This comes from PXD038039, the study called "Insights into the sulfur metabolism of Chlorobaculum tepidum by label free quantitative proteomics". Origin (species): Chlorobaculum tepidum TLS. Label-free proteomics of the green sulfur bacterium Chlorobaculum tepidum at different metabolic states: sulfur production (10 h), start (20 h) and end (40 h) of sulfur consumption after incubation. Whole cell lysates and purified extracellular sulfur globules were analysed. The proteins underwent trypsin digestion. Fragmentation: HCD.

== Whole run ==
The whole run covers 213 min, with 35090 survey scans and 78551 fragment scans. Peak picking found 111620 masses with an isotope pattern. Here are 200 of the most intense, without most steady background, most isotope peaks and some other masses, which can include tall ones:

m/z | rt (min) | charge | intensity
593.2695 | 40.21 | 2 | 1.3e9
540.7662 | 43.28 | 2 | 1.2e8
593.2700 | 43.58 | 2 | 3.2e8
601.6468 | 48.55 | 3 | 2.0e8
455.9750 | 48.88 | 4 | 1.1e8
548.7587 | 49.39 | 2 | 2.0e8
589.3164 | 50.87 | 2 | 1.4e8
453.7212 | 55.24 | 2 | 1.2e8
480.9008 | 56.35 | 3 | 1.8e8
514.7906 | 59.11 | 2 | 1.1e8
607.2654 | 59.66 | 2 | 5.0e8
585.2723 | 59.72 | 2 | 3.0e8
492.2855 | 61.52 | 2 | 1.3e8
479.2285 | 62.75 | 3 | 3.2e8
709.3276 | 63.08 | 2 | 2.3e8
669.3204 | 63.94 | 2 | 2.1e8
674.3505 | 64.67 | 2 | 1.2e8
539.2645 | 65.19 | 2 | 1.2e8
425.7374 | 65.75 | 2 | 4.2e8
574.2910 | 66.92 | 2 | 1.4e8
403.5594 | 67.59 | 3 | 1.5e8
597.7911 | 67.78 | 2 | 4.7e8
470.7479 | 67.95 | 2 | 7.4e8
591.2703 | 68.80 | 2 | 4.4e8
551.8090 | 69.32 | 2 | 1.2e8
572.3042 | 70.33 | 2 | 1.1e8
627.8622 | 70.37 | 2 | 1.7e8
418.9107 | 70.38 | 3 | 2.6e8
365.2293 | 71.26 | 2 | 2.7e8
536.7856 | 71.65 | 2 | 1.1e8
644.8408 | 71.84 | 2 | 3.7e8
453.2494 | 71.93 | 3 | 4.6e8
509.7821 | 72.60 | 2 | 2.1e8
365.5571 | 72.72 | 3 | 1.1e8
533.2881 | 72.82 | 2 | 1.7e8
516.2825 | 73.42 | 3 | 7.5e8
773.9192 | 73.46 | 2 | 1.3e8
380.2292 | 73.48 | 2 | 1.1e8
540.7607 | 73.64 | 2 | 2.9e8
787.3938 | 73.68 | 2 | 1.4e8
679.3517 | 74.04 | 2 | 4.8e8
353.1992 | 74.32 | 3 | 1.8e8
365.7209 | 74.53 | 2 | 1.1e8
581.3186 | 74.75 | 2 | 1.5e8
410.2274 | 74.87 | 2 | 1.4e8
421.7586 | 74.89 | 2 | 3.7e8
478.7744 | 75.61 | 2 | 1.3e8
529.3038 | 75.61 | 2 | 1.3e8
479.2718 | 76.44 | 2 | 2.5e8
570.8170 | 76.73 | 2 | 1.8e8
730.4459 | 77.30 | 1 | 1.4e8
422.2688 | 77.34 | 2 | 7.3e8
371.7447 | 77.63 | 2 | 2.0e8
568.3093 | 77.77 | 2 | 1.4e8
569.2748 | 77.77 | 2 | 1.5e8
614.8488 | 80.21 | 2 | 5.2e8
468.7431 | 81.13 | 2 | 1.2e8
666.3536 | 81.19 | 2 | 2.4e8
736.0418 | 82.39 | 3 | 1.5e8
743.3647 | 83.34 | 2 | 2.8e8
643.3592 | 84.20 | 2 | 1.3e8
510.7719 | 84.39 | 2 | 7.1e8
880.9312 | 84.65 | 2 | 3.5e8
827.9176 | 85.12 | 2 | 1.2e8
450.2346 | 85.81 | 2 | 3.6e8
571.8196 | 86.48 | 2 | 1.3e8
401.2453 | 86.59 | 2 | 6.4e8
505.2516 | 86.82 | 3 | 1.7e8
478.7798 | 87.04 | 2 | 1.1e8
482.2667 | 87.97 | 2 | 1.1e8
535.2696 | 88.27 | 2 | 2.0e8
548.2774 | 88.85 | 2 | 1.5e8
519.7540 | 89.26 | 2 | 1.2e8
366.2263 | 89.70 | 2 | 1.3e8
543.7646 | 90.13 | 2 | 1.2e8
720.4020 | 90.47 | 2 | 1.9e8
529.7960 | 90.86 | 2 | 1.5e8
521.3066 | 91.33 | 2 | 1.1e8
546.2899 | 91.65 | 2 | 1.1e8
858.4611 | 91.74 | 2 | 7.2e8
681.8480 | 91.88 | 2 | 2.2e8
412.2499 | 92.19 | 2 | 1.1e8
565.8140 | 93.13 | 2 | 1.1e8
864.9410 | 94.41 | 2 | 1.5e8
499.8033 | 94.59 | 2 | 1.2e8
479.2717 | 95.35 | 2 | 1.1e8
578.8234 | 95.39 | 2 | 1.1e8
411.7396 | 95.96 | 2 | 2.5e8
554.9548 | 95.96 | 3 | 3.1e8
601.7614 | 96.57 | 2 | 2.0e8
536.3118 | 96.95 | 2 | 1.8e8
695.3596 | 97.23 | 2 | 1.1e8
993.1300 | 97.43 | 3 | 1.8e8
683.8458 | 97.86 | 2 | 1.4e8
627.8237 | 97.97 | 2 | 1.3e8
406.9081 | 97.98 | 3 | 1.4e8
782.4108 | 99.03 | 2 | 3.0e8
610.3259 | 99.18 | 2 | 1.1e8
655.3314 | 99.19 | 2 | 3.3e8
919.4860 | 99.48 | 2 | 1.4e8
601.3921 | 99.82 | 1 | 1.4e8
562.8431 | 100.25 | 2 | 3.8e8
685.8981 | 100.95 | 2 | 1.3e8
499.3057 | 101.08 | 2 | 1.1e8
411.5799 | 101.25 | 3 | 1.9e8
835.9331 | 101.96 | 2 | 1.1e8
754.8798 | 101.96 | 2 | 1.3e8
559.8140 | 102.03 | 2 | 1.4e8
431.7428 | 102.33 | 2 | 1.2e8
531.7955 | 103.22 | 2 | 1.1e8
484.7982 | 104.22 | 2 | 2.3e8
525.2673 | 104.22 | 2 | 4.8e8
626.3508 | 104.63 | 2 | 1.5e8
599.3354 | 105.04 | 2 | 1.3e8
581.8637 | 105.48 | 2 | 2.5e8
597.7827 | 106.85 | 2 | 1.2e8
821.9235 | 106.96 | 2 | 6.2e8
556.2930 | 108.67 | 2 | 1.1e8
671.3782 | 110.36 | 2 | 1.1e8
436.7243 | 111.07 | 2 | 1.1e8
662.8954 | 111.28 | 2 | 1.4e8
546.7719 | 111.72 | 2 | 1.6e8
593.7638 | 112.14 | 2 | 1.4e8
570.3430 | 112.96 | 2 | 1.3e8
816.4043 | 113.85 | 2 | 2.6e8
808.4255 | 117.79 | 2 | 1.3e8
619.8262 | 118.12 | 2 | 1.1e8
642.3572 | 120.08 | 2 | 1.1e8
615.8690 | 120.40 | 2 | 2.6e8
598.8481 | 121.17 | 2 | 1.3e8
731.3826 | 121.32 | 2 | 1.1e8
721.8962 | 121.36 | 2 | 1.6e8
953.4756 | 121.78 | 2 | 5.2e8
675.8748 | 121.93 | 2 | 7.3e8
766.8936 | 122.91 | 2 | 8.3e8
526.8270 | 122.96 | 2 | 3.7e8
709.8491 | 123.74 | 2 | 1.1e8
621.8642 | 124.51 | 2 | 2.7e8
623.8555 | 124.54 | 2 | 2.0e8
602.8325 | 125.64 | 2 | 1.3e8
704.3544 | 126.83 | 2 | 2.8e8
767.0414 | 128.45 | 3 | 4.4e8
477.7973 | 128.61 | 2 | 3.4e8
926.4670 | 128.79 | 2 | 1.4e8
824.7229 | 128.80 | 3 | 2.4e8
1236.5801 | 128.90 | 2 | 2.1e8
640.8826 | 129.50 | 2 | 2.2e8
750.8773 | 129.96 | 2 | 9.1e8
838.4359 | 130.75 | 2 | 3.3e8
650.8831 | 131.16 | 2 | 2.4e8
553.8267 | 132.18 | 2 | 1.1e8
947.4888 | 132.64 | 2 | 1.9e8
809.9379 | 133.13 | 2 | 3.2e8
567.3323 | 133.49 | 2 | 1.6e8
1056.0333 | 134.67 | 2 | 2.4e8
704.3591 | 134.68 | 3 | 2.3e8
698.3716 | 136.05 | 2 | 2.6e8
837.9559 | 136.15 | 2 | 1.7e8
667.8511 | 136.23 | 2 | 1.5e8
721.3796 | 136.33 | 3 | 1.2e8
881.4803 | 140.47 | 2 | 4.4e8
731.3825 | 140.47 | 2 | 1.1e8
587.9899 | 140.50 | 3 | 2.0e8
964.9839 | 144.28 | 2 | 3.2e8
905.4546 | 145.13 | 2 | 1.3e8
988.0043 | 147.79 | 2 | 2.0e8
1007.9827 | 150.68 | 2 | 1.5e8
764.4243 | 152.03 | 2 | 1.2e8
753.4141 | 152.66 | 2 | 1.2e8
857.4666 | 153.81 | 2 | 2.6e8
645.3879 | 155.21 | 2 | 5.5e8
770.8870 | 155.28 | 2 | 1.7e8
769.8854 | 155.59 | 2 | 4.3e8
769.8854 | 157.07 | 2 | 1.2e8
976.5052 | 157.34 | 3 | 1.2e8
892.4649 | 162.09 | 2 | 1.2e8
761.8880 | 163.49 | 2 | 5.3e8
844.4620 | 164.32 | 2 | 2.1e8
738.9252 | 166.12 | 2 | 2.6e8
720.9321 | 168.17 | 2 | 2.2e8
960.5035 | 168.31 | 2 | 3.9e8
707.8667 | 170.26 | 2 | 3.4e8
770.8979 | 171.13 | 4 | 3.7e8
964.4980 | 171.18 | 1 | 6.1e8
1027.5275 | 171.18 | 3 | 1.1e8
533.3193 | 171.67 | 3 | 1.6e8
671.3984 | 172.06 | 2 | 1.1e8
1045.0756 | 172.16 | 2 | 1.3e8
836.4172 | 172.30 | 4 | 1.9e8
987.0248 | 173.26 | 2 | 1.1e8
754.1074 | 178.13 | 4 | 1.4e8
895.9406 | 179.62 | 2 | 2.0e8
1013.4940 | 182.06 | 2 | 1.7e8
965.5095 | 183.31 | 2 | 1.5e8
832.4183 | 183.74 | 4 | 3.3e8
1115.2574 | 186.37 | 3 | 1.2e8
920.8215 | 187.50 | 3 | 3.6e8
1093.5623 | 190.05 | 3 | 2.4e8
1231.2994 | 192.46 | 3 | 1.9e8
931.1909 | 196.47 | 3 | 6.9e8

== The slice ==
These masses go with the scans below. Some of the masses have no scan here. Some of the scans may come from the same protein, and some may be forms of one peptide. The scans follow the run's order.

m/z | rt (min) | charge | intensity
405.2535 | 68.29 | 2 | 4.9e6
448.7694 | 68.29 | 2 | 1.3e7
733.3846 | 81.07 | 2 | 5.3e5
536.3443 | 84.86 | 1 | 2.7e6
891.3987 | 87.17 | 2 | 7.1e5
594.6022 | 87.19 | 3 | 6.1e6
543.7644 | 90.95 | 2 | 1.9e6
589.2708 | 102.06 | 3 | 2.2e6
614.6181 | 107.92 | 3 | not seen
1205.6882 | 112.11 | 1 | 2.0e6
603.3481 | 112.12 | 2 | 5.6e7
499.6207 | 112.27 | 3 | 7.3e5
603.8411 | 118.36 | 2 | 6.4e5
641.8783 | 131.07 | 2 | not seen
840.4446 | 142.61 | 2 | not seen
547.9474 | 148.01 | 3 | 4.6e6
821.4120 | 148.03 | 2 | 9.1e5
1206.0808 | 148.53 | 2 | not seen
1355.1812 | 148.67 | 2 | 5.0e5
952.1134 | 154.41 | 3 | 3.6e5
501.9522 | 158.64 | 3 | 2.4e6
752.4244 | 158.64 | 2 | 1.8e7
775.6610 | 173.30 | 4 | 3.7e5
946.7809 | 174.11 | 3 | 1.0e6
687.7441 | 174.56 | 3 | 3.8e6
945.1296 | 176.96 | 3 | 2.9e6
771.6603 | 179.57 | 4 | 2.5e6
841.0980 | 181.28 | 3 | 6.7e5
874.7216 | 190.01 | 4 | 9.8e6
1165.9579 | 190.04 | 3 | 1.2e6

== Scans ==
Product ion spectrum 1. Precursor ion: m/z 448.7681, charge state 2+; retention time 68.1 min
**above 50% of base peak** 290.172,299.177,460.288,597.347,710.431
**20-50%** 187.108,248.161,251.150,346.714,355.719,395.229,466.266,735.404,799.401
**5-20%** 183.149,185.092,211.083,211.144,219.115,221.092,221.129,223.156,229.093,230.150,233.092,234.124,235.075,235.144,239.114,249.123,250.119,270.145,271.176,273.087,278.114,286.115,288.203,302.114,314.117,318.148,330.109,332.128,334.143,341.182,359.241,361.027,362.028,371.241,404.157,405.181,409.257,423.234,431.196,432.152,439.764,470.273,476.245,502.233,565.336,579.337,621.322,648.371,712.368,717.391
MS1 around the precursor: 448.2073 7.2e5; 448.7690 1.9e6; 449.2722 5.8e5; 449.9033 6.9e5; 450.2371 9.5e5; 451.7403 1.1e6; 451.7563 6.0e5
Best candidate: SVLHTALR (confidence 99%)
Source protein: Glucose-6-phosphate isomerase (pgi, Q8KDQ7)
Annotation:
m/z 460.288: y4
m/z 597.347: y5
m/z 710.431: y6
m/z 299.177: y5++
m/z 290.172: y5-H2O++
m/z 187.108: b2
m/z 251.150: int LH
m/z 346.714: y6-H2O++
m/z 355.719: y6++
m/z 359.241: y3
m/z 579.337: y5-H2O
m/z 223.156: int LH-CO
m/z 239.114: int HT
m/z 271.176: y2-NH3
m/z 423.234: int LHTA
m/z 288.203: y2
m/z 439.764: parent-H2O++

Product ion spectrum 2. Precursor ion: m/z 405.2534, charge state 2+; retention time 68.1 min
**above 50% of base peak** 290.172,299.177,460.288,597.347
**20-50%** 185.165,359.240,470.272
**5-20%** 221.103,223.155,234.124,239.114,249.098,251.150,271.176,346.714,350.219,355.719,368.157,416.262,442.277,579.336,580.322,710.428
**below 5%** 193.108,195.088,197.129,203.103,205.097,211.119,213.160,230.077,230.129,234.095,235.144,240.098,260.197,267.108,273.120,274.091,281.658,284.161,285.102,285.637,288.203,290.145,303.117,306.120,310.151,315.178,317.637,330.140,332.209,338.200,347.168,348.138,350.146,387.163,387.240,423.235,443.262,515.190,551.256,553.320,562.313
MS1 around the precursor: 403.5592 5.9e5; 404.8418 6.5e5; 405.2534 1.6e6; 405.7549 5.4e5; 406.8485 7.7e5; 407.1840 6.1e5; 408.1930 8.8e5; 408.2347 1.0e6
Relative to scan 1, the neutral mass is about 87.03 Da lighter. The two peak together, so the shorter may have broken off the longer in the ion source. Recurring here: scan 1's y2, y3, y4, y5, y5++, y6 and y6++.
Best candidate: VLHTALR (confidence 98%)
Source protein: Glucose-6-phosphate isomerase (pgi, Q8KDQ7)
Annotation:
m/z 460.288: y4
m/z 597.347: y5
m/z 299.177: y5++
m/z 290.172: y5-H2O++
m/z 185.165: a2
m/z 359.240: y3
m/z 251.150: int LH
m/z 239.114: int HT
m/z 710.428: y6
m/z 346.714: y6-H2O++
m/z 579.336: y5-H2O
m/z 271.176: y2-NH3
m/z 350.219: b3
m/z 221.103: int HT-H2O
m/z 223.155: int LH-CO
m/z 355.719: y6++
m/z 442.277: y4-H2O
m/z 580.322: y5-NH3
m/z 288.203: y2
m/z 423.235: int LHTA
m/z 332.209: b3-H2O
m/z 310.151: int HTA
m/z 443.262: y4-NH3
m/z 213.160: b2
m/z 211.119: int HT-CO

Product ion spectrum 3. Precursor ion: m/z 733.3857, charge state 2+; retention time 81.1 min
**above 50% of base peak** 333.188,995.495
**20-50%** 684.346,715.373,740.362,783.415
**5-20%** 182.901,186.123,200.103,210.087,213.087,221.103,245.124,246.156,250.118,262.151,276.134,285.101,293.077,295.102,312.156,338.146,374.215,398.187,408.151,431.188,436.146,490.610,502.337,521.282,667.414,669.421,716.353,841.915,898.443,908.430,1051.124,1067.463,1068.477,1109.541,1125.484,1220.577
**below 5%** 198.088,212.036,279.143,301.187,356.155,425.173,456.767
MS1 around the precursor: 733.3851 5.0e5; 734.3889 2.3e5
Best candidate: unassigned

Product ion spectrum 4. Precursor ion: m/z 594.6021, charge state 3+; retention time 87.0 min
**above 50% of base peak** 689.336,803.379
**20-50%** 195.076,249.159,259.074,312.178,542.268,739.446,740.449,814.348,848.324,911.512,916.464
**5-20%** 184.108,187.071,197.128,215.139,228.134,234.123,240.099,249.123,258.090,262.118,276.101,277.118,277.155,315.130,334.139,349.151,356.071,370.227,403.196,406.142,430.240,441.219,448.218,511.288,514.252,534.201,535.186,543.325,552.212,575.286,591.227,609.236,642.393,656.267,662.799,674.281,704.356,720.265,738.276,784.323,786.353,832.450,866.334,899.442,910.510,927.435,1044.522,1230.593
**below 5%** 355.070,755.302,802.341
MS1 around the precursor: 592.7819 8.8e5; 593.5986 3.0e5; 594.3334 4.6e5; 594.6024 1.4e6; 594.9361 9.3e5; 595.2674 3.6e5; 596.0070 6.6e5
Best candidate: QM(+15.99)FEGEQINFTEHR (confidence 99%)
Source protein: Glucose-6-phosphate isomerase (pgi, Q8KDQ7)
Annotation:
m/z 803.379: y6
m/z 689.336: y5
m/z 542.268: y4
m/z 259.074: b2-NH3
m/z 312.178: y2
m/z 916.464: y7
m/z 848.324: b7-H2O
m/z 277.118: int FE
m/z 720.265: b6-H2O
m/z 786.353: y6-NH3
m/z 187.071: int EG
m/z 315.130: int GEQ
m/z 334.139: int FEG
m/z 738.276: b6
m/z 249.123: int FT
m/z 276.101: b2
m/z 441.219: y3
m/z 406.142: b3-NH3
m/z 866.334: b7
m/z 591.227: b5-H2O
m/z 234.123: int NF-CO
m/z 262.118: int NF
m/z 899.442: y7-NH3
m/z 514.252: y8-NH3++
m/z 534.201: b4-H2O
m/z 228.134: int IN
m/z 552.212: b4
m/z 258.090: b2-H2O
m/z 609.236: b5
m/z 535.186: b4-NH3
m/z 1044.522: y8
m/z 1230.593: y10
m/z 674.281: b6-CH4SO
m/z 802.341: b7-CH4SO
Further peaks fit a co-eluting peptide: LYGNPVIASPR (2+, m/z 593.83): b2 277.155, y4 430.240, b4 448.218, y5 543.325, y6 642.393, y7 739.446, y9 910.510

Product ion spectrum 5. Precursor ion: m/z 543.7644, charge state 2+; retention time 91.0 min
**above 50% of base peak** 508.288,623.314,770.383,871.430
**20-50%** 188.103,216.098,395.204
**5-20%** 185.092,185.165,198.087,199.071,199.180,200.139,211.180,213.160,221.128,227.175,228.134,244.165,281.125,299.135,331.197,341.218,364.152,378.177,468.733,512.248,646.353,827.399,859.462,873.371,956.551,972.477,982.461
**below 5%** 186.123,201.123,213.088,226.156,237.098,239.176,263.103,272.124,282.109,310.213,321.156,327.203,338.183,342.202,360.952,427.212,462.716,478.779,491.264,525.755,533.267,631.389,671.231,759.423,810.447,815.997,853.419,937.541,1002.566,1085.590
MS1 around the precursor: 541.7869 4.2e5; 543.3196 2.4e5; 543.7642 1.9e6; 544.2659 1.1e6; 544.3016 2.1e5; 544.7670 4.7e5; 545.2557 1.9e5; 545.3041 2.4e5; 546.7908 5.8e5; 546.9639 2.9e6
Best candidate: NTTFDLGYR (confidence 99%)
Source protein: Outer surface protein, putative (CT2144, Q8KAL2)
Annotation:
m/z 871.430: y7
m/z 770.383: y6
m/z 508.288: y4
m/z 623.314: y5
m/z 188.103: a2
m/z 395.204: y3
m/z 216.098: b2
m/z 378.177: y3-NH3
m/z 199.071: b2-NH3
m/z 299.135: b3-H2O
m/z 198.087: b2-H2O
m/z 972.477: y8
m/z 364.152: int TFD
m/z 853.419: y7-H2O
m/z 263.103: int FD
m/z 427.212: y7-H2O++
m/z 491.264: y4-NH3
m/z 321.156: y2-NH3
m/z 338.183: y2

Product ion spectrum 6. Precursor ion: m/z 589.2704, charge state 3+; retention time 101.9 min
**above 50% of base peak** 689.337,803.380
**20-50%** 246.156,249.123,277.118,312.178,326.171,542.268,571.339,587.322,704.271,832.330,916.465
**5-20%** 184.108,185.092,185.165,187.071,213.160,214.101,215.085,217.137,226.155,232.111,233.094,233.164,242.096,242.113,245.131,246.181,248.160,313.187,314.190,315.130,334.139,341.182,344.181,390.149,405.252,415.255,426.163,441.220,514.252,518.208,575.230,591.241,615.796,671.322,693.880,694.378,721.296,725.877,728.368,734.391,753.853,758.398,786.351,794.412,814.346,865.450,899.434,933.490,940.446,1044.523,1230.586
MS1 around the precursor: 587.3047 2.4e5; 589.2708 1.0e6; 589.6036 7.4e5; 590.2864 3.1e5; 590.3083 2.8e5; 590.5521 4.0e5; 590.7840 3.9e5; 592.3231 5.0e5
Against scan 4, this peptide measures about 16.00 Da lighter. Shared peaks include that scan's y2, y3, y4, y5, y6, y7, y8 and y10.
Best candidate: QMFEGEQINFTEHR (confidence 99%)
Source protein: Glucose-6-phosphate isomerase (pgi, Q8KDQ7)
Annotation:
m/z 803.380: y6
m/z 689.337: y5
m/z 312.178: y2
m/z 542.268: y4
m/z 916.465: y7
m/z 704.271: b6-H2O
m/z 832.330: b7-H2O
m/z 277.118: int FE
m/z 249.123: int FT
m/z 187.071: int EG
m/z 615.796: y10++
m/z 315.130: int GEQ
m/z 441.220: y3
m/z 786.351: y6-NH3
m/z 232.111: a2
m/z 1230.586: y10
m/z 575.230: b5-H2O
m/z 1044.523: y8
m/z 518.208: b4-H2O
m/z 390.149: b3-NH3
m/z 334.139: int FEG
m/z 242.096: b2-H2O
m/z 514.252: y8-NH3++
m/z 899.434: y7-NH3
m/z 753.853: y12++
m/z 671.322: y5-H2O

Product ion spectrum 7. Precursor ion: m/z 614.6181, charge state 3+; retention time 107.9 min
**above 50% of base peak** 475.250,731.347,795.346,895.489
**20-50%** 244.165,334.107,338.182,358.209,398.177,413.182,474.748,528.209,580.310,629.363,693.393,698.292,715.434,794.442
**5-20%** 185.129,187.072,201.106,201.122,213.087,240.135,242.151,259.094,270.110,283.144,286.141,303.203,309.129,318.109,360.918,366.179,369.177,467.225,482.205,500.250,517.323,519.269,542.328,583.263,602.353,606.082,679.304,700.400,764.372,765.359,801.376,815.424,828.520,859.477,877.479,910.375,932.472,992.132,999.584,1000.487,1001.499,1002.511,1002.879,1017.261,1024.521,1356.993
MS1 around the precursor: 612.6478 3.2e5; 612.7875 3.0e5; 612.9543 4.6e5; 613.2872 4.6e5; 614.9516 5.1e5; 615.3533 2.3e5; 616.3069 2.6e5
Best candidate: EKVEEFGIDPDNM(+15.99)FR (confidence 90%)
Source protein: Glucose-6-phosphate isomerase (pgi, Q8KDQ7)
Annotation:
m/z 795.346: y6
m/z 731.347: y6-CH4SO
m/z 398.177: y6++
m/z 698.292: y5
m/z 910.375: y7
m/z 801.376: b7-H2O
m/z 240.135: b2-H2O
m/z 932.472: b8
m/z 519.269: y4-CH4SO
m/z 583.263: y4
m/z 366.179: y6-CH4SO++
Further peaks fit a co-eluting peptide: DAM(+15.99)TTLLEYR (2+, m/z 614.80): b2 187.072, b3 334.107, y2 338.182, y3 467.225, y4 580.310, y5 693.393, y6 794.442, y7 895.489

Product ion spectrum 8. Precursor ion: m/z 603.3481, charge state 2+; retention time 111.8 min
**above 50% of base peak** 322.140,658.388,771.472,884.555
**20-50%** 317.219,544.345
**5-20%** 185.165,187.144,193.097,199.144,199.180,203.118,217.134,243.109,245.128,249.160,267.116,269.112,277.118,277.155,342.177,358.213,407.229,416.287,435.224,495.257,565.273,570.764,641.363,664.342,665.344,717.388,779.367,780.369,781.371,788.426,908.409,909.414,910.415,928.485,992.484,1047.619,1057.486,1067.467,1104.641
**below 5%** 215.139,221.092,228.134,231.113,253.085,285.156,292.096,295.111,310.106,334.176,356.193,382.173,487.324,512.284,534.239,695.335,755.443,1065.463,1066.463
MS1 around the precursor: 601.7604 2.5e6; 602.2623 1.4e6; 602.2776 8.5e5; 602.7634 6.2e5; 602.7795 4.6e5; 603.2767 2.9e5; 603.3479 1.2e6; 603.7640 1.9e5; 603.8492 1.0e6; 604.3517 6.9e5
Best candidate: TGYLINGAVGLK (confidence 99%)
Source protein: Outer surface protein, putative (CT2144, Q8KAL2)
Annotation:
m/z 771.472: y8
m/z 658.388: y7
m/z 322.140: b3
m/z 884.555: y9
m/z 317.219: y3
m/z 544.345: y6
m/z 249.160: int YL-CO
m/z 416.287: y4
m/z 435.224: b4
m/z 277.155: int YL
m/z 407.229: a4
m/z 1047.619: y10
m/z 243.109: int NGA
m/z 342.177: int NGAV
m/z 928.485: b10-H2O
m/z 1104.641: y11
m/z 641.363: y7-NH3
m/z 193.097: int GY-CO
m/z 334.176: int GYL
m/z 356.193: int INGA
m/z 487.324: y5
m/z 285.156: int ING
m/z 228.134: int IN
m/z 221.092: int GY
Further peaks fit a co-eluting peptide: M(+15.99)FEDVFNER (2+, m/z 601.76): b2 295.111, y4 565.273, y5 664.342, y6 779.367, y7 908.409

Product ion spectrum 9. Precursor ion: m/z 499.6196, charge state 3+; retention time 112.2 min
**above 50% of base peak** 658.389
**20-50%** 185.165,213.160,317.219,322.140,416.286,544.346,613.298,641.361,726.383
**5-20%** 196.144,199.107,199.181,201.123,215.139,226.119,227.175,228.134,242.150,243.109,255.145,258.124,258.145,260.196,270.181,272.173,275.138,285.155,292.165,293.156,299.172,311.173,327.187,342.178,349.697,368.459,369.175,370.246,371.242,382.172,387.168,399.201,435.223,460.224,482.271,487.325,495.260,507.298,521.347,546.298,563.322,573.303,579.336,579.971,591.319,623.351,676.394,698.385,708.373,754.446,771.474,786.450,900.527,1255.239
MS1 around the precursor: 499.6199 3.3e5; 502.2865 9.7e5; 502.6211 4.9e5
Compared with scan 8, the neutral mass is about 291.16 Da heavier. The peaks in common include that scan's y3, y4, y5, y6, y7 and y8. Moved by the same mass: scan 8's b3 to 613.298 (b5 here), b4 to 726.383 (b6 here).
Best candidate: YKTGYLINGAVGLK (confidence 99%)
Source protein: Outer surface protein, putative (CT2144, Q8KAL2)
Annotation:
m/z 658.389: y7
m/z 726.383: b6
m/z 317.219: y3
m/z 322.140: int TGY
m/z 544.346: y6
m/z 641.361: y7-NH3
m/z 416.286: y4
m/z 613.298: b5
m/z 292.165: b2
m/z 771.474: y8
m/z 708.373: b6-H2O
m/z 243.109: int NGA
m/z 435.223: int TGYL
m/z 228.134: int GAV
m/z 698.385: a6
m/z 754.446: y8-NH3
m/z 260.196: y2
m/z 487.325: y5
m/z 342.178: int NGAV
m/z 270.181: int VGL
m/z 275.138: b2-NH3
m/z 285.155: int ING

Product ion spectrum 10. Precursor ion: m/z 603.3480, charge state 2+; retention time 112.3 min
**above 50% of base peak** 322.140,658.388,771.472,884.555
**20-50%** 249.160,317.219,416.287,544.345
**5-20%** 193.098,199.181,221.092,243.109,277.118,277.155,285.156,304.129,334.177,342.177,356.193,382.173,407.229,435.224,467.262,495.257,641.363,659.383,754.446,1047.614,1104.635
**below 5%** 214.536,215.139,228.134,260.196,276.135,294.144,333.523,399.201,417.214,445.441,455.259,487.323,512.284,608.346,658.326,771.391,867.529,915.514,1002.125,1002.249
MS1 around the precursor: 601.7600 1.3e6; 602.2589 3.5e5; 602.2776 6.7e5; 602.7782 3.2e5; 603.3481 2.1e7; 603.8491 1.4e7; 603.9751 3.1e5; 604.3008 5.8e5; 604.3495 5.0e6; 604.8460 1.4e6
Same precursor as scan 8. Recurring here: that scan's y4, y5, y6, y7, y8, y9, y10 and y11.
Best candidate: TGYLINGAVGLK (confidence 99%)
Source protein: Outer surface protein, putative (CT2144, Q8KAL2)
Annotation:
m/z 771.472: y8
m/z 322.140: b3
m/z 658.388: y7
m/z 884.555: y9
m/z 317.219: y3
m/z 544.345: y6
m/z 416.287: y4
m/z 249.160: int YL-CO
m/z 435.224: b4
m/z 243.109: int NGA
m/z 1047.614: y10
m/z 277.155: int YL
m/z 407.229: a4
m/z 641.363: y7-NH3
m/z 193.098: int GY-CO
m/z 754.446: y8-NH3
m/z 221.092: int GY
m/z 1104.635: y11
m/z 342.177: int NGAV
m/z 285.156: int ING
m/z 304.129: b3-H2O
m/z 356.193: int INGA
m/z 334.177: int GYL
m/z 417.214: b4-H2O
m/z 294.144: a3
m/z 867.529: y9-NH3
m/z 487.323: y5
m/z 260.196: y2
m/z 228.134: int IN

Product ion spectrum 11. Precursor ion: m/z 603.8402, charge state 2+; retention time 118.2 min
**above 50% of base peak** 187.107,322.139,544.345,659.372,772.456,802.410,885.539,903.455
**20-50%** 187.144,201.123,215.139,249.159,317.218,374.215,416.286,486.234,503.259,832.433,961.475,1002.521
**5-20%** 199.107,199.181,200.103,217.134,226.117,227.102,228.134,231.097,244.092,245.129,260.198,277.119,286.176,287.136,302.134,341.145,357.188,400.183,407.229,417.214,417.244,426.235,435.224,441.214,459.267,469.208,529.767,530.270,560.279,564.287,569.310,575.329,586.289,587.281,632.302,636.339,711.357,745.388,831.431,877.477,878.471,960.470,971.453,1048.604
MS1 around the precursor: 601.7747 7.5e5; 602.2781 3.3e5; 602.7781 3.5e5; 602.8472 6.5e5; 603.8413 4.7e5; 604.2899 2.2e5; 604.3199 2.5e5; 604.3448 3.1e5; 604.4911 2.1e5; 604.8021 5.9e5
Relative to scan 8, the neutral mass is about 0.98 Da heavier. The peaks in common include that scan's b3, b4, y3, y4 and y6. Shifted by that mass: scan 8's y7 to 659.372, y8 to 772.456, y9 to 885.539, y10 to 1048.604.
Best candidate: TGYLIN(+0.98)GAVGLK (confidence 99%)
Source protein: Outer surface protein, putative (CT2144, Q8KAL2)
Annotation:
m/z 322.139: b3
m/z 659.372: y7
m/z 772.456: y8
m/z 885.539: y9
m/z 544.345: y6
m/z 317.218: y3
m/z 416.286: y4
m/z 435.224: b4
m/z 407.229: a4
m/z 1048.604: y10
m/z 244.092: int N(+0.98)GA
m/z 260.198: y2
m/z 228.134: int GAV
m/z 417.214: b4-H2O

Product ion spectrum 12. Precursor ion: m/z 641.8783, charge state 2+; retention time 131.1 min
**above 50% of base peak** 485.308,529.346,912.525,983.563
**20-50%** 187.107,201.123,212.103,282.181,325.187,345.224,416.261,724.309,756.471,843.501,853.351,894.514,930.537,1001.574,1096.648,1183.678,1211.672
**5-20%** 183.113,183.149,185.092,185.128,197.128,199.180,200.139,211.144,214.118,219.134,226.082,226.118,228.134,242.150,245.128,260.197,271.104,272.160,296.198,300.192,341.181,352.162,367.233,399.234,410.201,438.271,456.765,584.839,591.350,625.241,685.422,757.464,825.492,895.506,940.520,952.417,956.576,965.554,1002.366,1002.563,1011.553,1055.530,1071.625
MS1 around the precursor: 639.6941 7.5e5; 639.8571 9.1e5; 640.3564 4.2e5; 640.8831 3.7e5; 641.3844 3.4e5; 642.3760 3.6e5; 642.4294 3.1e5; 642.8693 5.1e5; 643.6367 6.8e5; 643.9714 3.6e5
Best candidate: VSLAS(-18.01)SNILAGIR (confidence 75%); else VSLASS(-18.01)NILAGIR (confidence 15%)
Source protein: Outer surface protein, putative (CT2144, Q8KAL2)
Annotation for the leading candidate:
m/z 983.563: y10
m/z 529.346: y5
m/z 912.525: y9
m/z 843.501: y8
m/z 282.181: b3-H2O
m/z 416.261: y4
m/z 894.514: y9-H2O
m/z 756.471: y7
m/z 201.123: int SL
m/z 1183.678: y12
m/z 1096.648: y11
m/z 187.107: b2
m/z 345.224: y3
m/z 183.113: int SL-H2O
m/z 965.554: y10-H2O
m/z 185.128: int LA
m/z 825.492: y8-H2O
m/z 200.139: int NI-CO
m/z 300.192: b3
m/z 272.160: int SLA
m/z 228.134: int NI
m/z 399.234: y4-NH3
m/z 271.104: int S(-18.01)SN
m/z 456.765: y9++
m/z 341.181: int SLAS(-18.01)
m/z 895.506: y9-NH3
m/z 242.150: int LAG

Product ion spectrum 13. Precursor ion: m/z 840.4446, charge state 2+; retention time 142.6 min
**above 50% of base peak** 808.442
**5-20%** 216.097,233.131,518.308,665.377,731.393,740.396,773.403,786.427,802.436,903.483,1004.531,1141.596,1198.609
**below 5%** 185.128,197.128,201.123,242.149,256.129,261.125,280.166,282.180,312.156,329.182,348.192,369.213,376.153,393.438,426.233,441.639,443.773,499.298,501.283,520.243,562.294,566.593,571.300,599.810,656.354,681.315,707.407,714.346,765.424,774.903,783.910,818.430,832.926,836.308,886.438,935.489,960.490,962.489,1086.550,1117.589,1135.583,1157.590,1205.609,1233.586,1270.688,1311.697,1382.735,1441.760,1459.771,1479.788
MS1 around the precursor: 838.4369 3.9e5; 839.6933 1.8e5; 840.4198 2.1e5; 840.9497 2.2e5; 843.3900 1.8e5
Best candidate: no reliable match

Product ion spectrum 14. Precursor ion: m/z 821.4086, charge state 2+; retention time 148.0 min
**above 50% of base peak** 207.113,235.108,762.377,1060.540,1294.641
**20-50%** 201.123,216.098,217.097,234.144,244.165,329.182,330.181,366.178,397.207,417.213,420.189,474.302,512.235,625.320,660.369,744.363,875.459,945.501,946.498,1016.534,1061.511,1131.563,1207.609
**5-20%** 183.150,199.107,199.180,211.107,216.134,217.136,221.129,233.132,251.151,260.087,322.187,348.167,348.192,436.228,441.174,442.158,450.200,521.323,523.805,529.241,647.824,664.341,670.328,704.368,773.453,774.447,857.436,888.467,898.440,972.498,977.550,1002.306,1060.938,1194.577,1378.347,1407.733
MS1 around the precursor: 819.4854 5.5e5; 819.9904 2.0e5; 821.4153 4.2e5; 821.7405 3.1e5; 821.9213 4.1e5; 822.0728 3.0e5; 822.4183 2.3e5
Best candidate: FSLSFNAIHLDYSK (confidence 90%)
Source protein: Glucose-6-phosphate isomerase (pgi, Q8KDQ7)
Annotation:
m/z 762.377: y6
m/z 207.113: a2
m/z 235.108: b2
m/z 1294.641: y11
m/z 1060.540: y9
m/z 512.235: y4
m/z 625.320: y5
m/z 946.498: y8
m/z 397.207: y3
m/z 201.123: int SL
m/z 366.178: int HLD
m/z 330.181: b3-H2O
m/z 217.097: b2-H2O
m/z 1207.609: y10
m/z 875.459: y7
m/z 234.144: y2
m/z 417.213: b4-H2O
m/z 744.363: y6-H2O
m/z 420.189: int SFNA
m/z 647.824: y11++
m/z 251.151: int IH
m/z 322.187: int AIH
m/z 529.241: int HLDY
m/z 1407.733: y12
m/z 704.368: y12++
m/z 436.228: int NAIH
m/z 216.134: y2-H2O
m/z 348.192: b3

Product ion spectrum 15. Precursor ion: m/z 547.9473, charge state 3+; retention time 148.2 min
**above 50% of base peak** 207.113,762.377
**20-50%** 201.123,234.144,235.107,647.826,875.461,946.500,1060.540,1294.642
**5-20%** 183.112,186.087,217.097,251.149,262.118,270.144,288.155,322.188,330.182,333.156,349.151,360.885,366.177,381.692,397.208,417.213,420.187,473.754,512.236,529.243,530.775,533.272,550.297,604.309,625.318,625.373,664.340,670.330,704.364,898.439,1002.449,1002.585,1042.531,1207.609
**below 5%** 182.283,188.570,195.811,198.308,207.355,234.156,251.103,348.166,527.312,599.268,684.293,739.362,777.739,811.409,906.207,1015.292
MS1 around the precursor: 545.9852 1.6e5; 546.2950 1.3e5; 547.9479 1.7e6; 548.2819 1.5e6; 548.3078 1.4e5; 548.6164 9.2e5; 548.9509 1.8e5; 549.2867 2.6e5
The same neutral mass as scan 14, in a different charge state and at about the same time. Shared peaks include scan 14's y6, y7, y8, y9, y10, y11, y11++ and y12++.
Best candidate: FSLSFNAIHLDYSK (confidence 99%)
Source protein: Glucose-6-phosphate isomerase (pgi, Q8KDQ7)
Annotation:
m/z 207.113: a2
m/z 762.377: y6
m/z 235.107: b2
m/z 946.500: y8
m/z 875.461: y7
m/z 1060.540: y9
m/z 647.826: y11++
m/z 1294.642: y11
m/z 201.123: int SL
m/z 234.144: y2
m/z 397.208: y3
m/z 625.318: y5
m/z 512.236: y4
m/z 530.775: y9++
m/z 604.309: y10++
m/z 420.187: int SFNA
m/z 217.097: b2-H2O
m/z 1207.609: y10
m/z 330.182: b3-H2O
m/z 333.156: int FNA
m/z 366.177: int HLD
m/z 251.149: int IH
m/z 262.118: int FN
m/z 349.151: int SFN
m/z 417.213: b4-H2O
m/z 704.364: y12++
m/z 186.087: int NA
m/z 288.155: int SLS
m/z 270.144: int SLS-H2O
m/z 529.243: int HLDY
m/z 473.754: y8++
m/z 322.188: int AIH
m/z 381.692: y6++
m/z 1042.531: y9-H2O
m/z 183.112: int SL-H2O
m/z 251.103: int YS
m/z 739.362: b13-H2O++

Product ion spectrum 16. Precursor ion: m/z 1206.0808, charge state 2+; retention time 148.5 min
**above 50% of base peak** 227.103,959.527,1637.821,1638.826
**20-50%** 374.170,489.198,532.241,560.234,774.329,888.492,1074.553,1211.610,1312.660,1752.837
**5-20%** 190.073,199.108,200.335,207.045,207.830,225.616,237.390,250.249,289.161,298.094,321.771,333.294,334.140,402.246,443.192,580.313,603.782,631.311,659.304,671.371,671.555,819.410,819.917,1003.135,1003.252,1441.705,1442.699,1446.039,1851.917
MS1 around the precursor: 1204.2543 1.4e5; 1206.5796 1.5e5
Best candidate: PEFDAVDPVETHDASTNALINR (confidence 99%)
Source protein: Glucose-6-phosphate isomerase (pgi, Q8KDQ7)
Annotation:
m/z 1638.826: y15 isotope
m/z 1637.821: y15
m/z 959.527: y9
m/z 227.103: b2
m/z 489.198: b4
m/z 1312.660: y12
m/z 1074.553: y10
m/z 532.241: a5
m/z 560.234: b5
m/z 1211.610: y11
m/z 1752.837: y16
m/z 774.329: b7
m/z 888.492: y8
m/z 374.170: b3
m/z 631.311: a6
m/z 659.304: b6
m/z 819.917: y15++ isotope
m/z 289.161: y2
m/z 819.410: y15++
m/z 334.140: int FDA
m/z 1442.699: y13 isotope
m/z 1851.917: y17
m/z 402.246: y3
m/z 1441.705: y13
m/z 199.108: a2

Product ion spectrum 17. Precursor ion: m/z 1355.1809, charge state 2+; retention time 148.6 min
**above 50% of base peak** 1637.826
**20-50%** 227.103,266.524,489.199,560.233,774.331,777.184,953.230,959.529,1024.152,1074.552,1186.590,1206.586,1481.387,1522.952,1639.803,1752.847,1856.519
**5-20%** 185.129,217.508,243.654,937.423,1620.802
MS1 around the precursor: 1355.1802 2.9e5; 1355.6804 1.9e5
Best candidate: AILPEFDAVDPVETHDASTNALINR with an M+1 precursor (confidence 60%); else something unlisted (confidence 40%)
Source protein: Glucose-6-phosphate isomerase (pgi, Q8KDQ7), if the peptide is right
Annotation:
m/z 1637.826: y15
m/z 489.199: int PEFD
m/z 959.529: y9
m/z 1752.847: y16
m/z 1074.552: y10
m/z 560.233: int PEFDA
m/z 1620.802: y15-NH3
m/z 185.129: b2

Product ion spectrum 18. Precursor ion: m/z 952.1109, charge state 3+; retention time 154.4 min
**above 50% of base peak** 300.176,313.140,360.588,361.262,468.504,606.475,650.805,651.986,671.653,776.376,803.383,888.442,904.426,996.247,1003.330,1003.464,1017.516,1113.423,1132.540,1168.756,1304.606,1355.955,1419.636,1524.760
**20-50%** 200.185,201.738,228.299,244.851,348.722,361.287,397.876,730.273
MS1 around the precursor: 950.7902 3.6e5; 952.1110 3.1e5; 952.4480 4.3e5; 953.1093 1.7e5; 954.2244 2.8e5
Best candidate: RPPGYTMTIDGNDVASEVSDVLDQM(+15.99)K (confidence 60%); else something unlisted (confidence 40%)
Source protein: Glucose-6-phosphate isomerase (pgi, Q8KDQ7), if the peptide is right
Annotation:
m/z 803.383: b7
m/z 904.426: b8
m/z 1017.516: b9
m/z 1132.540: b10

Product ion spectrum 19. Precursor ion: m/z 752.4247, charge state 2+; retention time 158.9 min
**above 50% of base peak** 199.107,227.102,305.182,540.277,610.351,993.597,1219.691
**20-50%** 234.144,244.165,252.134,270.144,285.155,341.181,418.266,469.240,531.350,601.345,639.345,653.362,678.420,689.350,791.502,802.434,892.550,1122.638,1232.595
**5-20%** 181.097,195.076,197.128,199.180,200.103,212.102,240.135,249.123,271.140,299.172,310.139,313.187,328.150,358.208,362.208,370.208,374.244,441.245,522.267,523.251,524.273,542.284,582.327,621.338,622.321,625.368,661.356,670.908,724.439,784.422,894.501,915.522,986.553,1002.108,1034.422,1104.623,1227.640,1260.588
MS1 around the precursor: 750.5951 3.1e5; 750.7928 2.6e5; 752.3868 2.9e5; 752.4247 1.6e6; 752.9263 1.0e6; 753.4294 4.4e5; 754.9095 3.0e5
Best candidate: GLNPETTLFIIASK (confidence 99%)
Source protein: Glucose-6-phosphate isomerase (pgi, Q8KDQ7)
Annotation:
m/z 993.597: y9
m/z 1219.691: y11
m/z 610.351: y11++
m/z 305.182: y3
m/z 601.345: y11-H2O++
m/z 234.144: y2
m/z 791.502: y7
m/z 892.550: y8
m/z 678.420: y6
m/z 418.266: y4
m/z 1122.638: y10
m/z 689.350: int PETTLF
m/z 531.350: y5
m/z 285.155: b3
m/z 328.150: int PET
m/z 310.139: int PET-H2O
m/z 542.284: int PETTL
m/z 1104.623: y10-H2O
m/z 374.244: int LFI
m/z 362.208: int TLF

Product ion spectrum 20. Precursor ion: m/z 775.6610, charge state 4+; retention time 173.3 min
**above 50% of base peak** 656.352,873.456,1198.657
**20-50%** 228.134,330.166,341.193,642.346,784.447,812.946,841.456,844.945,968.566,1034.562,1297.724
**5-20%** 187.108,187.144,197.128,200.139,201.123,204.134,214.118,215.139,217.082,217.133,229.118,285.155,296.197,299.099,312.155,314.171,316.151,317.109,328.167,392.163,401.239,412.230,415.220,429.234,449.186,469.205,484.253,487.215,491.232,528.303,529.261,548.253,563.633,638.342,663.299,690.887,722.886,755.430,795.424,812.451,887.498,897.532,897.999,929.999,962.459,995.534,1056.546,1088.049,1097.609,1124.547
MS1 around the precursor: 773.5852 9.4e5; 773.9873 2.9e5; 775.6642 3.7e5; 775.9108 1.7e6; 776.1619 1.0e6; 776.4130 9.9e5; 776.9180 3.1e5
Best candidate: ITDVVNIGIGGSDLGPFM(+15.99)VTEALKPFAHGK (confidence 99%)
Source protein: Glucose-6-phosphate isomerase (pgi, Q8KDQ7)
Annotation:
m/z 656.352: y6
m/z 873.456: y16++
m/z 1198.657: y11
m/z 784.447: y7
m/z 844.945: y15++
m/z 642.346: b6
m/z 841.456: y16-CH4SO++
m/z 330.166: b3
m/z 968.566: y9
m/z 341.193: y3
m/z 812.946: y15-CH4SO++
m/z 1297.724: y12
m/z 228.134: int NI
m/z 285.155: int NIG
m/z 215.139: b2
m/z 812.451: b8
m/z 317.109: int GGSD
m/z 197.128: b2-H2O
m/z 429.234: b4
m/z 929.999: y17++
m/z 312.155: b3-H2O
m/z 316.151: int TDV
m/z 1088.049: y21++
m/z 200.139: int NI-CO
m/z 204.134: y2
m/z 401.239: a4
m/z 1097.609: y10
m/z 722.886: y13++
m/z 897.532: y8
m/z 755.430: b7
m/z 412.230: y4
m/z 187.144: a2
m/z 795.424: b8-NH3
m/z 392.163: int PFM(+15.99)
m/z 201.123: int VT
m/z 449.186: int GPFM(+15.99)
m/z 528.303: b5
m/z 563.633: y15+++
m/z 217.082: int TD
m/z 314.171: int DVV
m/z 415.220: int TDVV
m/z 491.232: int PFM(+15.99)V
m/z 214.118: int VN
m/z 690.887: y13-CH4SO++
m/z 897.999: y17-CH4SO++
m/z 229.118: int DL

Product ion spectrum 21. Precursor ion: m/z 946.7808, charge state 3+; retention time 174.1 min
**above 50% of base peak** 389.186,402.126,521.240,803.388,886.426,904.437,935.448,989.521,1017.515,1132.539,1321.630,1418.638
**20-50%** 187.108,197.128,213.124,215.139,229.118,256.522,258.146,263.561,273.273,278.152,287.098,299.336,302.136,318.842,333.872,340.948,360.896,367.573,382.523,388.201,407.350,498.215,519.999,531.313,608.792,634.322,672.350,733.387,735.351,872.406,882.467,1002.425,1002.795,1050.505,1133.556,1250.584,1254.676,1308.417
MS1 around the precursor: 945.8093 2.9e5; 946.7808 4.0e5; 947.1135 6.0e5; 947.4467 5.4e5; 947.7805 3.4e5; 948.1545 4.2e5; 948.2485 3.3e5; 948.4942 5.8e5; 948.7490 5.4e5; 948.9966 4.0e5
Best candidate: RPPGYTMTIDGNDVASEVSDVLDQMK (confidence 99%)
Source protein: Glucose-6-phosphate isomerase (pgi, Q8KDQ7)
Annotation:
m/z 904.437: b8
m/z 1418.638: b13
m/z 935.448: y8
m/z 1017.515: b9
m/z 989.521: a9
m/z 1321.630: y12
m/z 521.240: y4
m/z 886.426: b8-H2O
m/z 1132.539: b10
m/z 803.388: b7
m/z 389.186: y3-NH3
m/z 402.126: int DGND
m/z 287.098: int DGN
m/z 302.136: int VSD
m/z 634.322: y5
m/z 672.350: b6
m/z 1250.584: y11
m/z 258.146: int VAS
m/z 229.118: int ID
m/z 388.201: y3-H2O
m/z 187.108: int VS
m/z 278.152: y2
m/z 215.139: int TI
m/z 733.387: y6
m/z 197.128: int TI-H2O

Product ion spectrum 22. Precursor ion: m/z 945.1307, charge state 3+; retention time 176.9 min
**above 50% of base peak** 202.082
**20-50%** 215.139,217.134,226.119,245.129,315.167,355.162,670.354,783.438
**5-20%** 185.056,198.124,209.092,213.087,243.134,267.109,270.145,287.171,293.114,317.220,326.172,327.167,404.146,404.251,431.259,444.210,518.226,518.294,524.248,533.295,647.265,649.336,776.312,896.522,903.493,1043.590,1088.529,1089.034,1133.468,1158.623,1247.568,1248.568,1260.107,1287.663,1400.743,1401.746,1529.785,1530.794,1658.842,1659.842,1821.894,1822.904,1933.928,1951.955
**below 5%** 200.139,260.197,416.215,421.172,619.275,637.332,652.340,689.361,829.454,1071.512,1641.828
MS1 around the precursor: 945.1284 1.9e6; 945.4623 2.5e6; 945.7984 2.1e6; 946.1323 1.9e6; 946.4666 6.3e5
Best candidate: SNIELTPQEYEELEDFLLHESGLK (confidence 99%)
Source protein: YecA family protein (CT2274, Q8KA93)
Annotation:
m/z 202.082: b2
m/z 226.119: int PQ
m/z 670.354: y6
m/z 355.162: int PQE
m/z 315.167: b3
m/z 215.139: int LT
m/z 783.438: y7
m/z 243.134: int IE
m/z 1287.663: y11
m/z 1043.590: y9
m/z 533.295: y5
m/z 404.251: y4
m/z 1401.746: y12 isotope
m/z 1260.107: y21++
m/z 1822.904: y15 isotope
m/z 1158.623: y10
m/z 444.210: b4
m/z 1089.034: y18++ isotope
m/z 1530.794: y13 isotope
m/z 185.056: b2-NH3
m/z 896.522: y8
m/z 1400.743: y12
m/z 198.124: int PQ-CO
m/z 1659.842: y14 isotope
m/z 1529.785: y13
m/z 518.226: int PQEY
m/z 293.114: int EY
m/z 1088.529: y18++
m/z 776.312: int PQEYEE
m/z 1658.842: y14
m/z 1821.894: y15
m/z 317.220: y3
m/z 647.265: int PQEYE
m/z 327.167: y6-NH3++
m/z 287.171: a3
m/z 267.109: int HE
m/z 652.340: y6-H2O
m/z 260.197: y2
m/z 421.172: int QEY
m/z 416.215: a4

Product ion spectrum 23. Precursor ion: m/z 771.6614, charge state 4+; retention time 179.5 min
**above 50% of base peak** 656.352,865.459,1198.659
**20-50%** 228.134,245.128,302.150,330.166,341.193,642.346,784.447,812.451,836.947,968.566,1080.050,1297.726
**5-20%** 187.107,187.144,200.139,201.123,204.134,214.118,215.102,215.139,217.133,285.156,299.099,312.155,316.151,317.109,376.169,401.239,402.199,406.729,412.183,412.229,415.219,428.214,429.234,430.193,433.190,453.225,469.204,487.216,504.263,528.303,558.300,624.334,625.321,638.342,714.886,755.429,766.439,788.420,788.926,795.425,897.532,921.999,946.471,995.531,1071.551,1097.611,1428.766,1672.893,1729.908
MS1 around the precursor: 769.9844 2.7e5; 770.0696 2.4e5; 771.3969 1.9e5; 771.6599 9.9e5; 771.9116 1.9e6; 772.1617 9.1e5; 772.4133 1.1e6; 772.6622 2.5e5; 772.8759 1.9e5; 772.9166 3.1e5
Compared with scan 20, this peptide measures about 16.00 Da lighter. Recurring here: scan 20's y4, y6, y7, y8, y9, y10, y11 and y12. Shifted by that mass, divided by the ion's charge: that scan's y13++ to 714.886, y15++ to 836.947, y15+++ to 558.300, y16++ to 865.459, y17++ to 921.999.
Best candidate: ITDVVNIGIGGSDLGPFMVTEALKPFAHGK (confidence 99%)
Source protein: Glucose-6-phosphate isomerase (pgi, Q8KDQ7)
Annotation:
m/z 656.352: y6
m/z 1198.659: y11
m/z 865.459: y16++
m/z 642.346: b6
m/z 836.947: y15++
m/z 784.447: y7
m/z 1297.726: y12
m/z 330.166: b3
m/z 968.566: y9
m/z 245.128: int PF
m/z 341.193: y3
m/z 1080.050: y21++
m/z 812.451: b8
m/z 302.150: int GPF
m/z 228.134: int NI
m/z 1097.611: y10
m/z 217.133: int PF-CO
m/z 897.532: y8
m/z 317.109: int GGSD
m/z 187.144: a2
m/z 215.139: b2
m/z 429.234: b4
m/z 316.151: int TDV
m/z 714.886: y13++
m/z 415.219: int TDVV
m/z 376.169: int PFM
m/z 285.156: int NIG
m/z 921.999: y17++
m/z 1428.766: y13
m/z 795.425: b8-NH3
m/z 312.155: b3-H2O
m/z 1672.893: y15
m/z 528.303: b5
m/z 200.139: int NI-CO
m/z 401.239: a4
m/z 755.429: b7
m/z 214.118: int VN
m/z 412.229: y4
m/z 788.926: y14++ isotope
m/z 201.123: int VT
m/z 788.420: y14++
m/z 625.321: b6-NH3
m/z 1729.908: y16
m/z 453.225: int PFAH
m/z 558.300: y15+++
m/z 428.214: int DVVN
m/z 624.334: b6-H2O
m/z 215.102: int DV
m/z 187.107: y5+++
m/z 204.134: y2
m/z 433.190: int GPFM

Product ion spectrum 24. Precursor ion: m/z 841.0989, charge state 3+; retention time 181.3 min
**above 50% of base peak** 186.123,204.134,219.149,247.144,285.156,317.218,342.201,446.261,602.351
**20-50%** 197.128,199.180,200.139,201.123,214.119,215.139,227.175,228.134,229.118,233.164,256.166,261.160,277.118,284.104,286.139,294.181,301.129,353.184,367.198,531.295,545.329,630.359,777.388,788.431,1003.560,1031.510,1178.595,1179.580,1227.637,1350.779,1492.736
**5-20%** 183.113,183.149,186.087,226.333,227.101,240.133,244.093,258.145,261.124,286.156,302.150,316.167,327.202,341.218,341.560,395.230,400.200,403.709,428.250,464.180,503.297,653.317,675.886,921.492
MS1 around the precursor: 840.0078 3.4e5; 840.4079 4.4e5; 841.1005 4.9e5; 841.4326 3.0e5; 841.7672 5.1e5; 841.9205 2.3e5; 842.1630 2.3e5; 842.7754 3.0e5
Best candidate: VFVQGVVWNINSFDQWGVELGK (confidence 99%)
Source protein: Glucose-6-phosphate isomerase (pgi, Q8KDQ7)
Annotation:
m/z 247.144: b2
m/z 204.134: y2
m/z 602.351: y6
m/z 219.149: a2
m/z 186.123: y2-H2O
m/z 317.218: y3
m/z 285.156: int VQG
m/z 446.261: y4
m/z 342.201: int VEL
m/z 286.139: int GVE
m/z 1031.510: y9
m/z 630.359: b6
m/z 256.166: int GVV
m/z 788.431: y7
m/z 1492.736: y13
m/z 531.295: b5
m/z 545.329: y5
m/z 428.250: y4-H2O
m/z 464.180: int NSFD
m/z 503.297: a5
m/z 400.200: int VWN

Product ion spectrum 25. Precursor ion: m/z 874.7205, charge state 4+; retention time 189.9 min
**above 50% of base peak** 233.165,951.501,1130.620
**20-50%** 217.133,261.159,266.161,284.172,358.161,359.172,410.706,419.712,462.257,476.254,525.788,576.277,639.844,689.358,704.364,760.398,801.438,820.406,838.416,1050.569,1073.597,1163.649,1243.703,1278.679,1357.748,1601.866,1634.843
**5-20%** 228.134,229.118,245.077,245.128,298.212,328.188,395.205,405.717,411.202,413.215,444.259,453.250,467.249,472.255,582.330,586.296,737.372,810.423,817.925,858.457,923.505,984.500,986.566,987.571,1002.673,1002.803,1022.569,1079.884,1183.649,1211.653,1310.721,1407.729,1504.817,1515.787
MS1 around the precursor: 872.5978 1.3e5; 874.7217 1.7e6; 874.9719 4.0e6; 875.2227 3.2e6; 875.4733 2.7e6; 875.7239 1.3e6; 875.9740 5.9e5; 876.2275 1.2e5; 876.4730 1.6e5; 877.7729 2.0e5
Best candidate: LFPGNRPTNTIVLDELNPFNLGSLIALYEHK (confidence 99%)
Source protein: Glucose-6-phosphate isomerase (pgi, Q8KDQ7)
Annotation:
m/z 233.165: a2
m/z 1130.620: y10
m/z 760.398: y6
m/z 359.172: int NPF
m/z 1601.866: y14
m/z 1243.703: y11
m/z 1357.748: y12
m/z 261.159: b2
m/z 358.161: int LDE
m/z 284.172: y2
m/z 576.277: y4
m/z 801.438: y14++
m/z 266.161: y2-H2O
m/z 689.358: y5
m/z 1073.597: y9
m/z 472.255: int LNPF
m/z 1310.721: b12
m/z 453.250: y12+++
m/z 1504.817: y13
m/z 395.205: y3-H2O
m/z 987.571: y8 isotope
m/z 986.566: y8
m/z 1211.653: b11
m/z 413.215: y3
m/z 328.188: int VLD
m/z 298.212: int LIA
m/z 858.457: y15++

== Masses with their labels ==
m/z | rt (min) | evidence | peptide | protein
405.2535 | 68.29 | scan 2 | VLHTALR | pgi
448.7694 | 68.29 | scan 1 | SVLHTALR | pgi
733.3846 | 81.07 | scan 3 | unassigned | -
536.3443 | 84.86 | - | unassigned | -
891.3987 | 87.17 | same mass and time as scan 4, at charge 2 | QM(+15.99)FEGEQINFTEHR | pgi
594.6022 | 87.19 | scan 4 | QM(+15.99)FEGEQINFTEHR | pgi
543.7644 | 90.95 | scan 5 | NTTFDLGYR | Outer surface protein, putative (Q8KAL2)
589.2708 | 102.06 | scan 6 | QMFEGEQINFTEHR | pgi
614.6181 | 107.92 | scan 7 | EKVEEFGIDPDNM(+15.99)FR | pgi
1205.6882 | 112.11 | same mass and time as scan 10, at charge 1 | TGYLINGAVGLK | Outer surface protein, putative (Q8KAL2)
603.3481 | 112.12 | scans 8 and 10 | TGYLINGAVGLK | Outer surface protein, putative (Q8KAL2)
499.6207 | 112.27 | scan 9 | YKTGYLINGAVGLK | Outer surface protein, putative (Q8KAL2)
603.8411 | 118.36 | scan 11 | TGYLIN(+0.98)GAVGLK | Outer surface protein, putative (Q8KAL2)
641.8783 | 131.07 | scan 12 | VSLAS(-18.01)SNILAGIR (site uncertain) | Outer surface protein, putative (Q8KAL2)
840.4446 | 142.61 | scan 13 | unassigned | -
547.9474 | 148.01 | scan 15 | FSLSFNAIHLDYSK | pgi
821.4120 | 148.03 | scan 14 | FSLSFNAIHLDYSK | pgi
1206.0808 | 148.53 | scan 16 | PEFDAVDPVETHDASTNALINR | pgi
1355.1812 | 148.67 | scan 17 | AILPEFDAVDPVETHDASTNALINR with an M+1 precursor (uncertain) | pgi, if the peptide is right
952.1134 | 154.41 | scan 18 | RPPGYTMTIDGNDVASEVSDVLDQM(+15.99)K (uncertain) | pgi, if the peptide is right
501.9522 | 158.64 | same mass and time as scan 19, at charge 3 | GLNPETTLFIIASK | pgi
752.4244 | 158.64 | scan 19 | GLNPETTLFIIASK | pgi
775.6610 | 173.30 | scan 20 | ITDVVNIGIGGSDLGPFM(+15.99)VTEALKPFAHGK | pgi
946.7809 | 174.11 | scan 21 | RPPGYTMTIDGNDVASEVSDVLDQMK | pgi
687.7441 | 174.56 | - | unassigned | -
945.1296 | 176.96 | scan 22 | SNIELTPQEYEELEDFLLHESGLK | YecA family protein (Q8KA93)
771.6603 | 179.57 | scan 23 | ITDVVNIGIGGSDLGPFMVTEALKPFAHGK | pgi
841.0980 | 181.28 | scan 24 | VFVQGVVWNINSFDQWGVELGK | pgi
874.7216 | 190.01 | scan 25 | LFPGNRPTNTIVLDELNPFNLGSLIALYEHK | pgi
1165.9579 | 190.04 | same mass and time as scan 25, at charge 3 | LFPGNRPTNTIVLDELNPFNLGSLIALYEHK | pgi

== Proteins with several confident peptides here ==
- Scans 1, 2, 4, 6, 7, 14, 15, 16, 19, 20, 21, 23, 24 and 25: 11 peptides of Glucose-6-phosphate isomerase (pgi, Q8KDQ7). These scans cover residues 38-51, 77-124, 143-172, 192-205, 245-259, 459-511 and 519-540 of its 559 residues. Scans 17 and 18 may belong here too.
- Scans 5, 8, 9, 10, 11 and 12: 4 peptides of Outer surface protein, putative (CT2144, Q8KAL2). These scans cover residues 48-61, 155-163 and 177-189 of its 192 residues.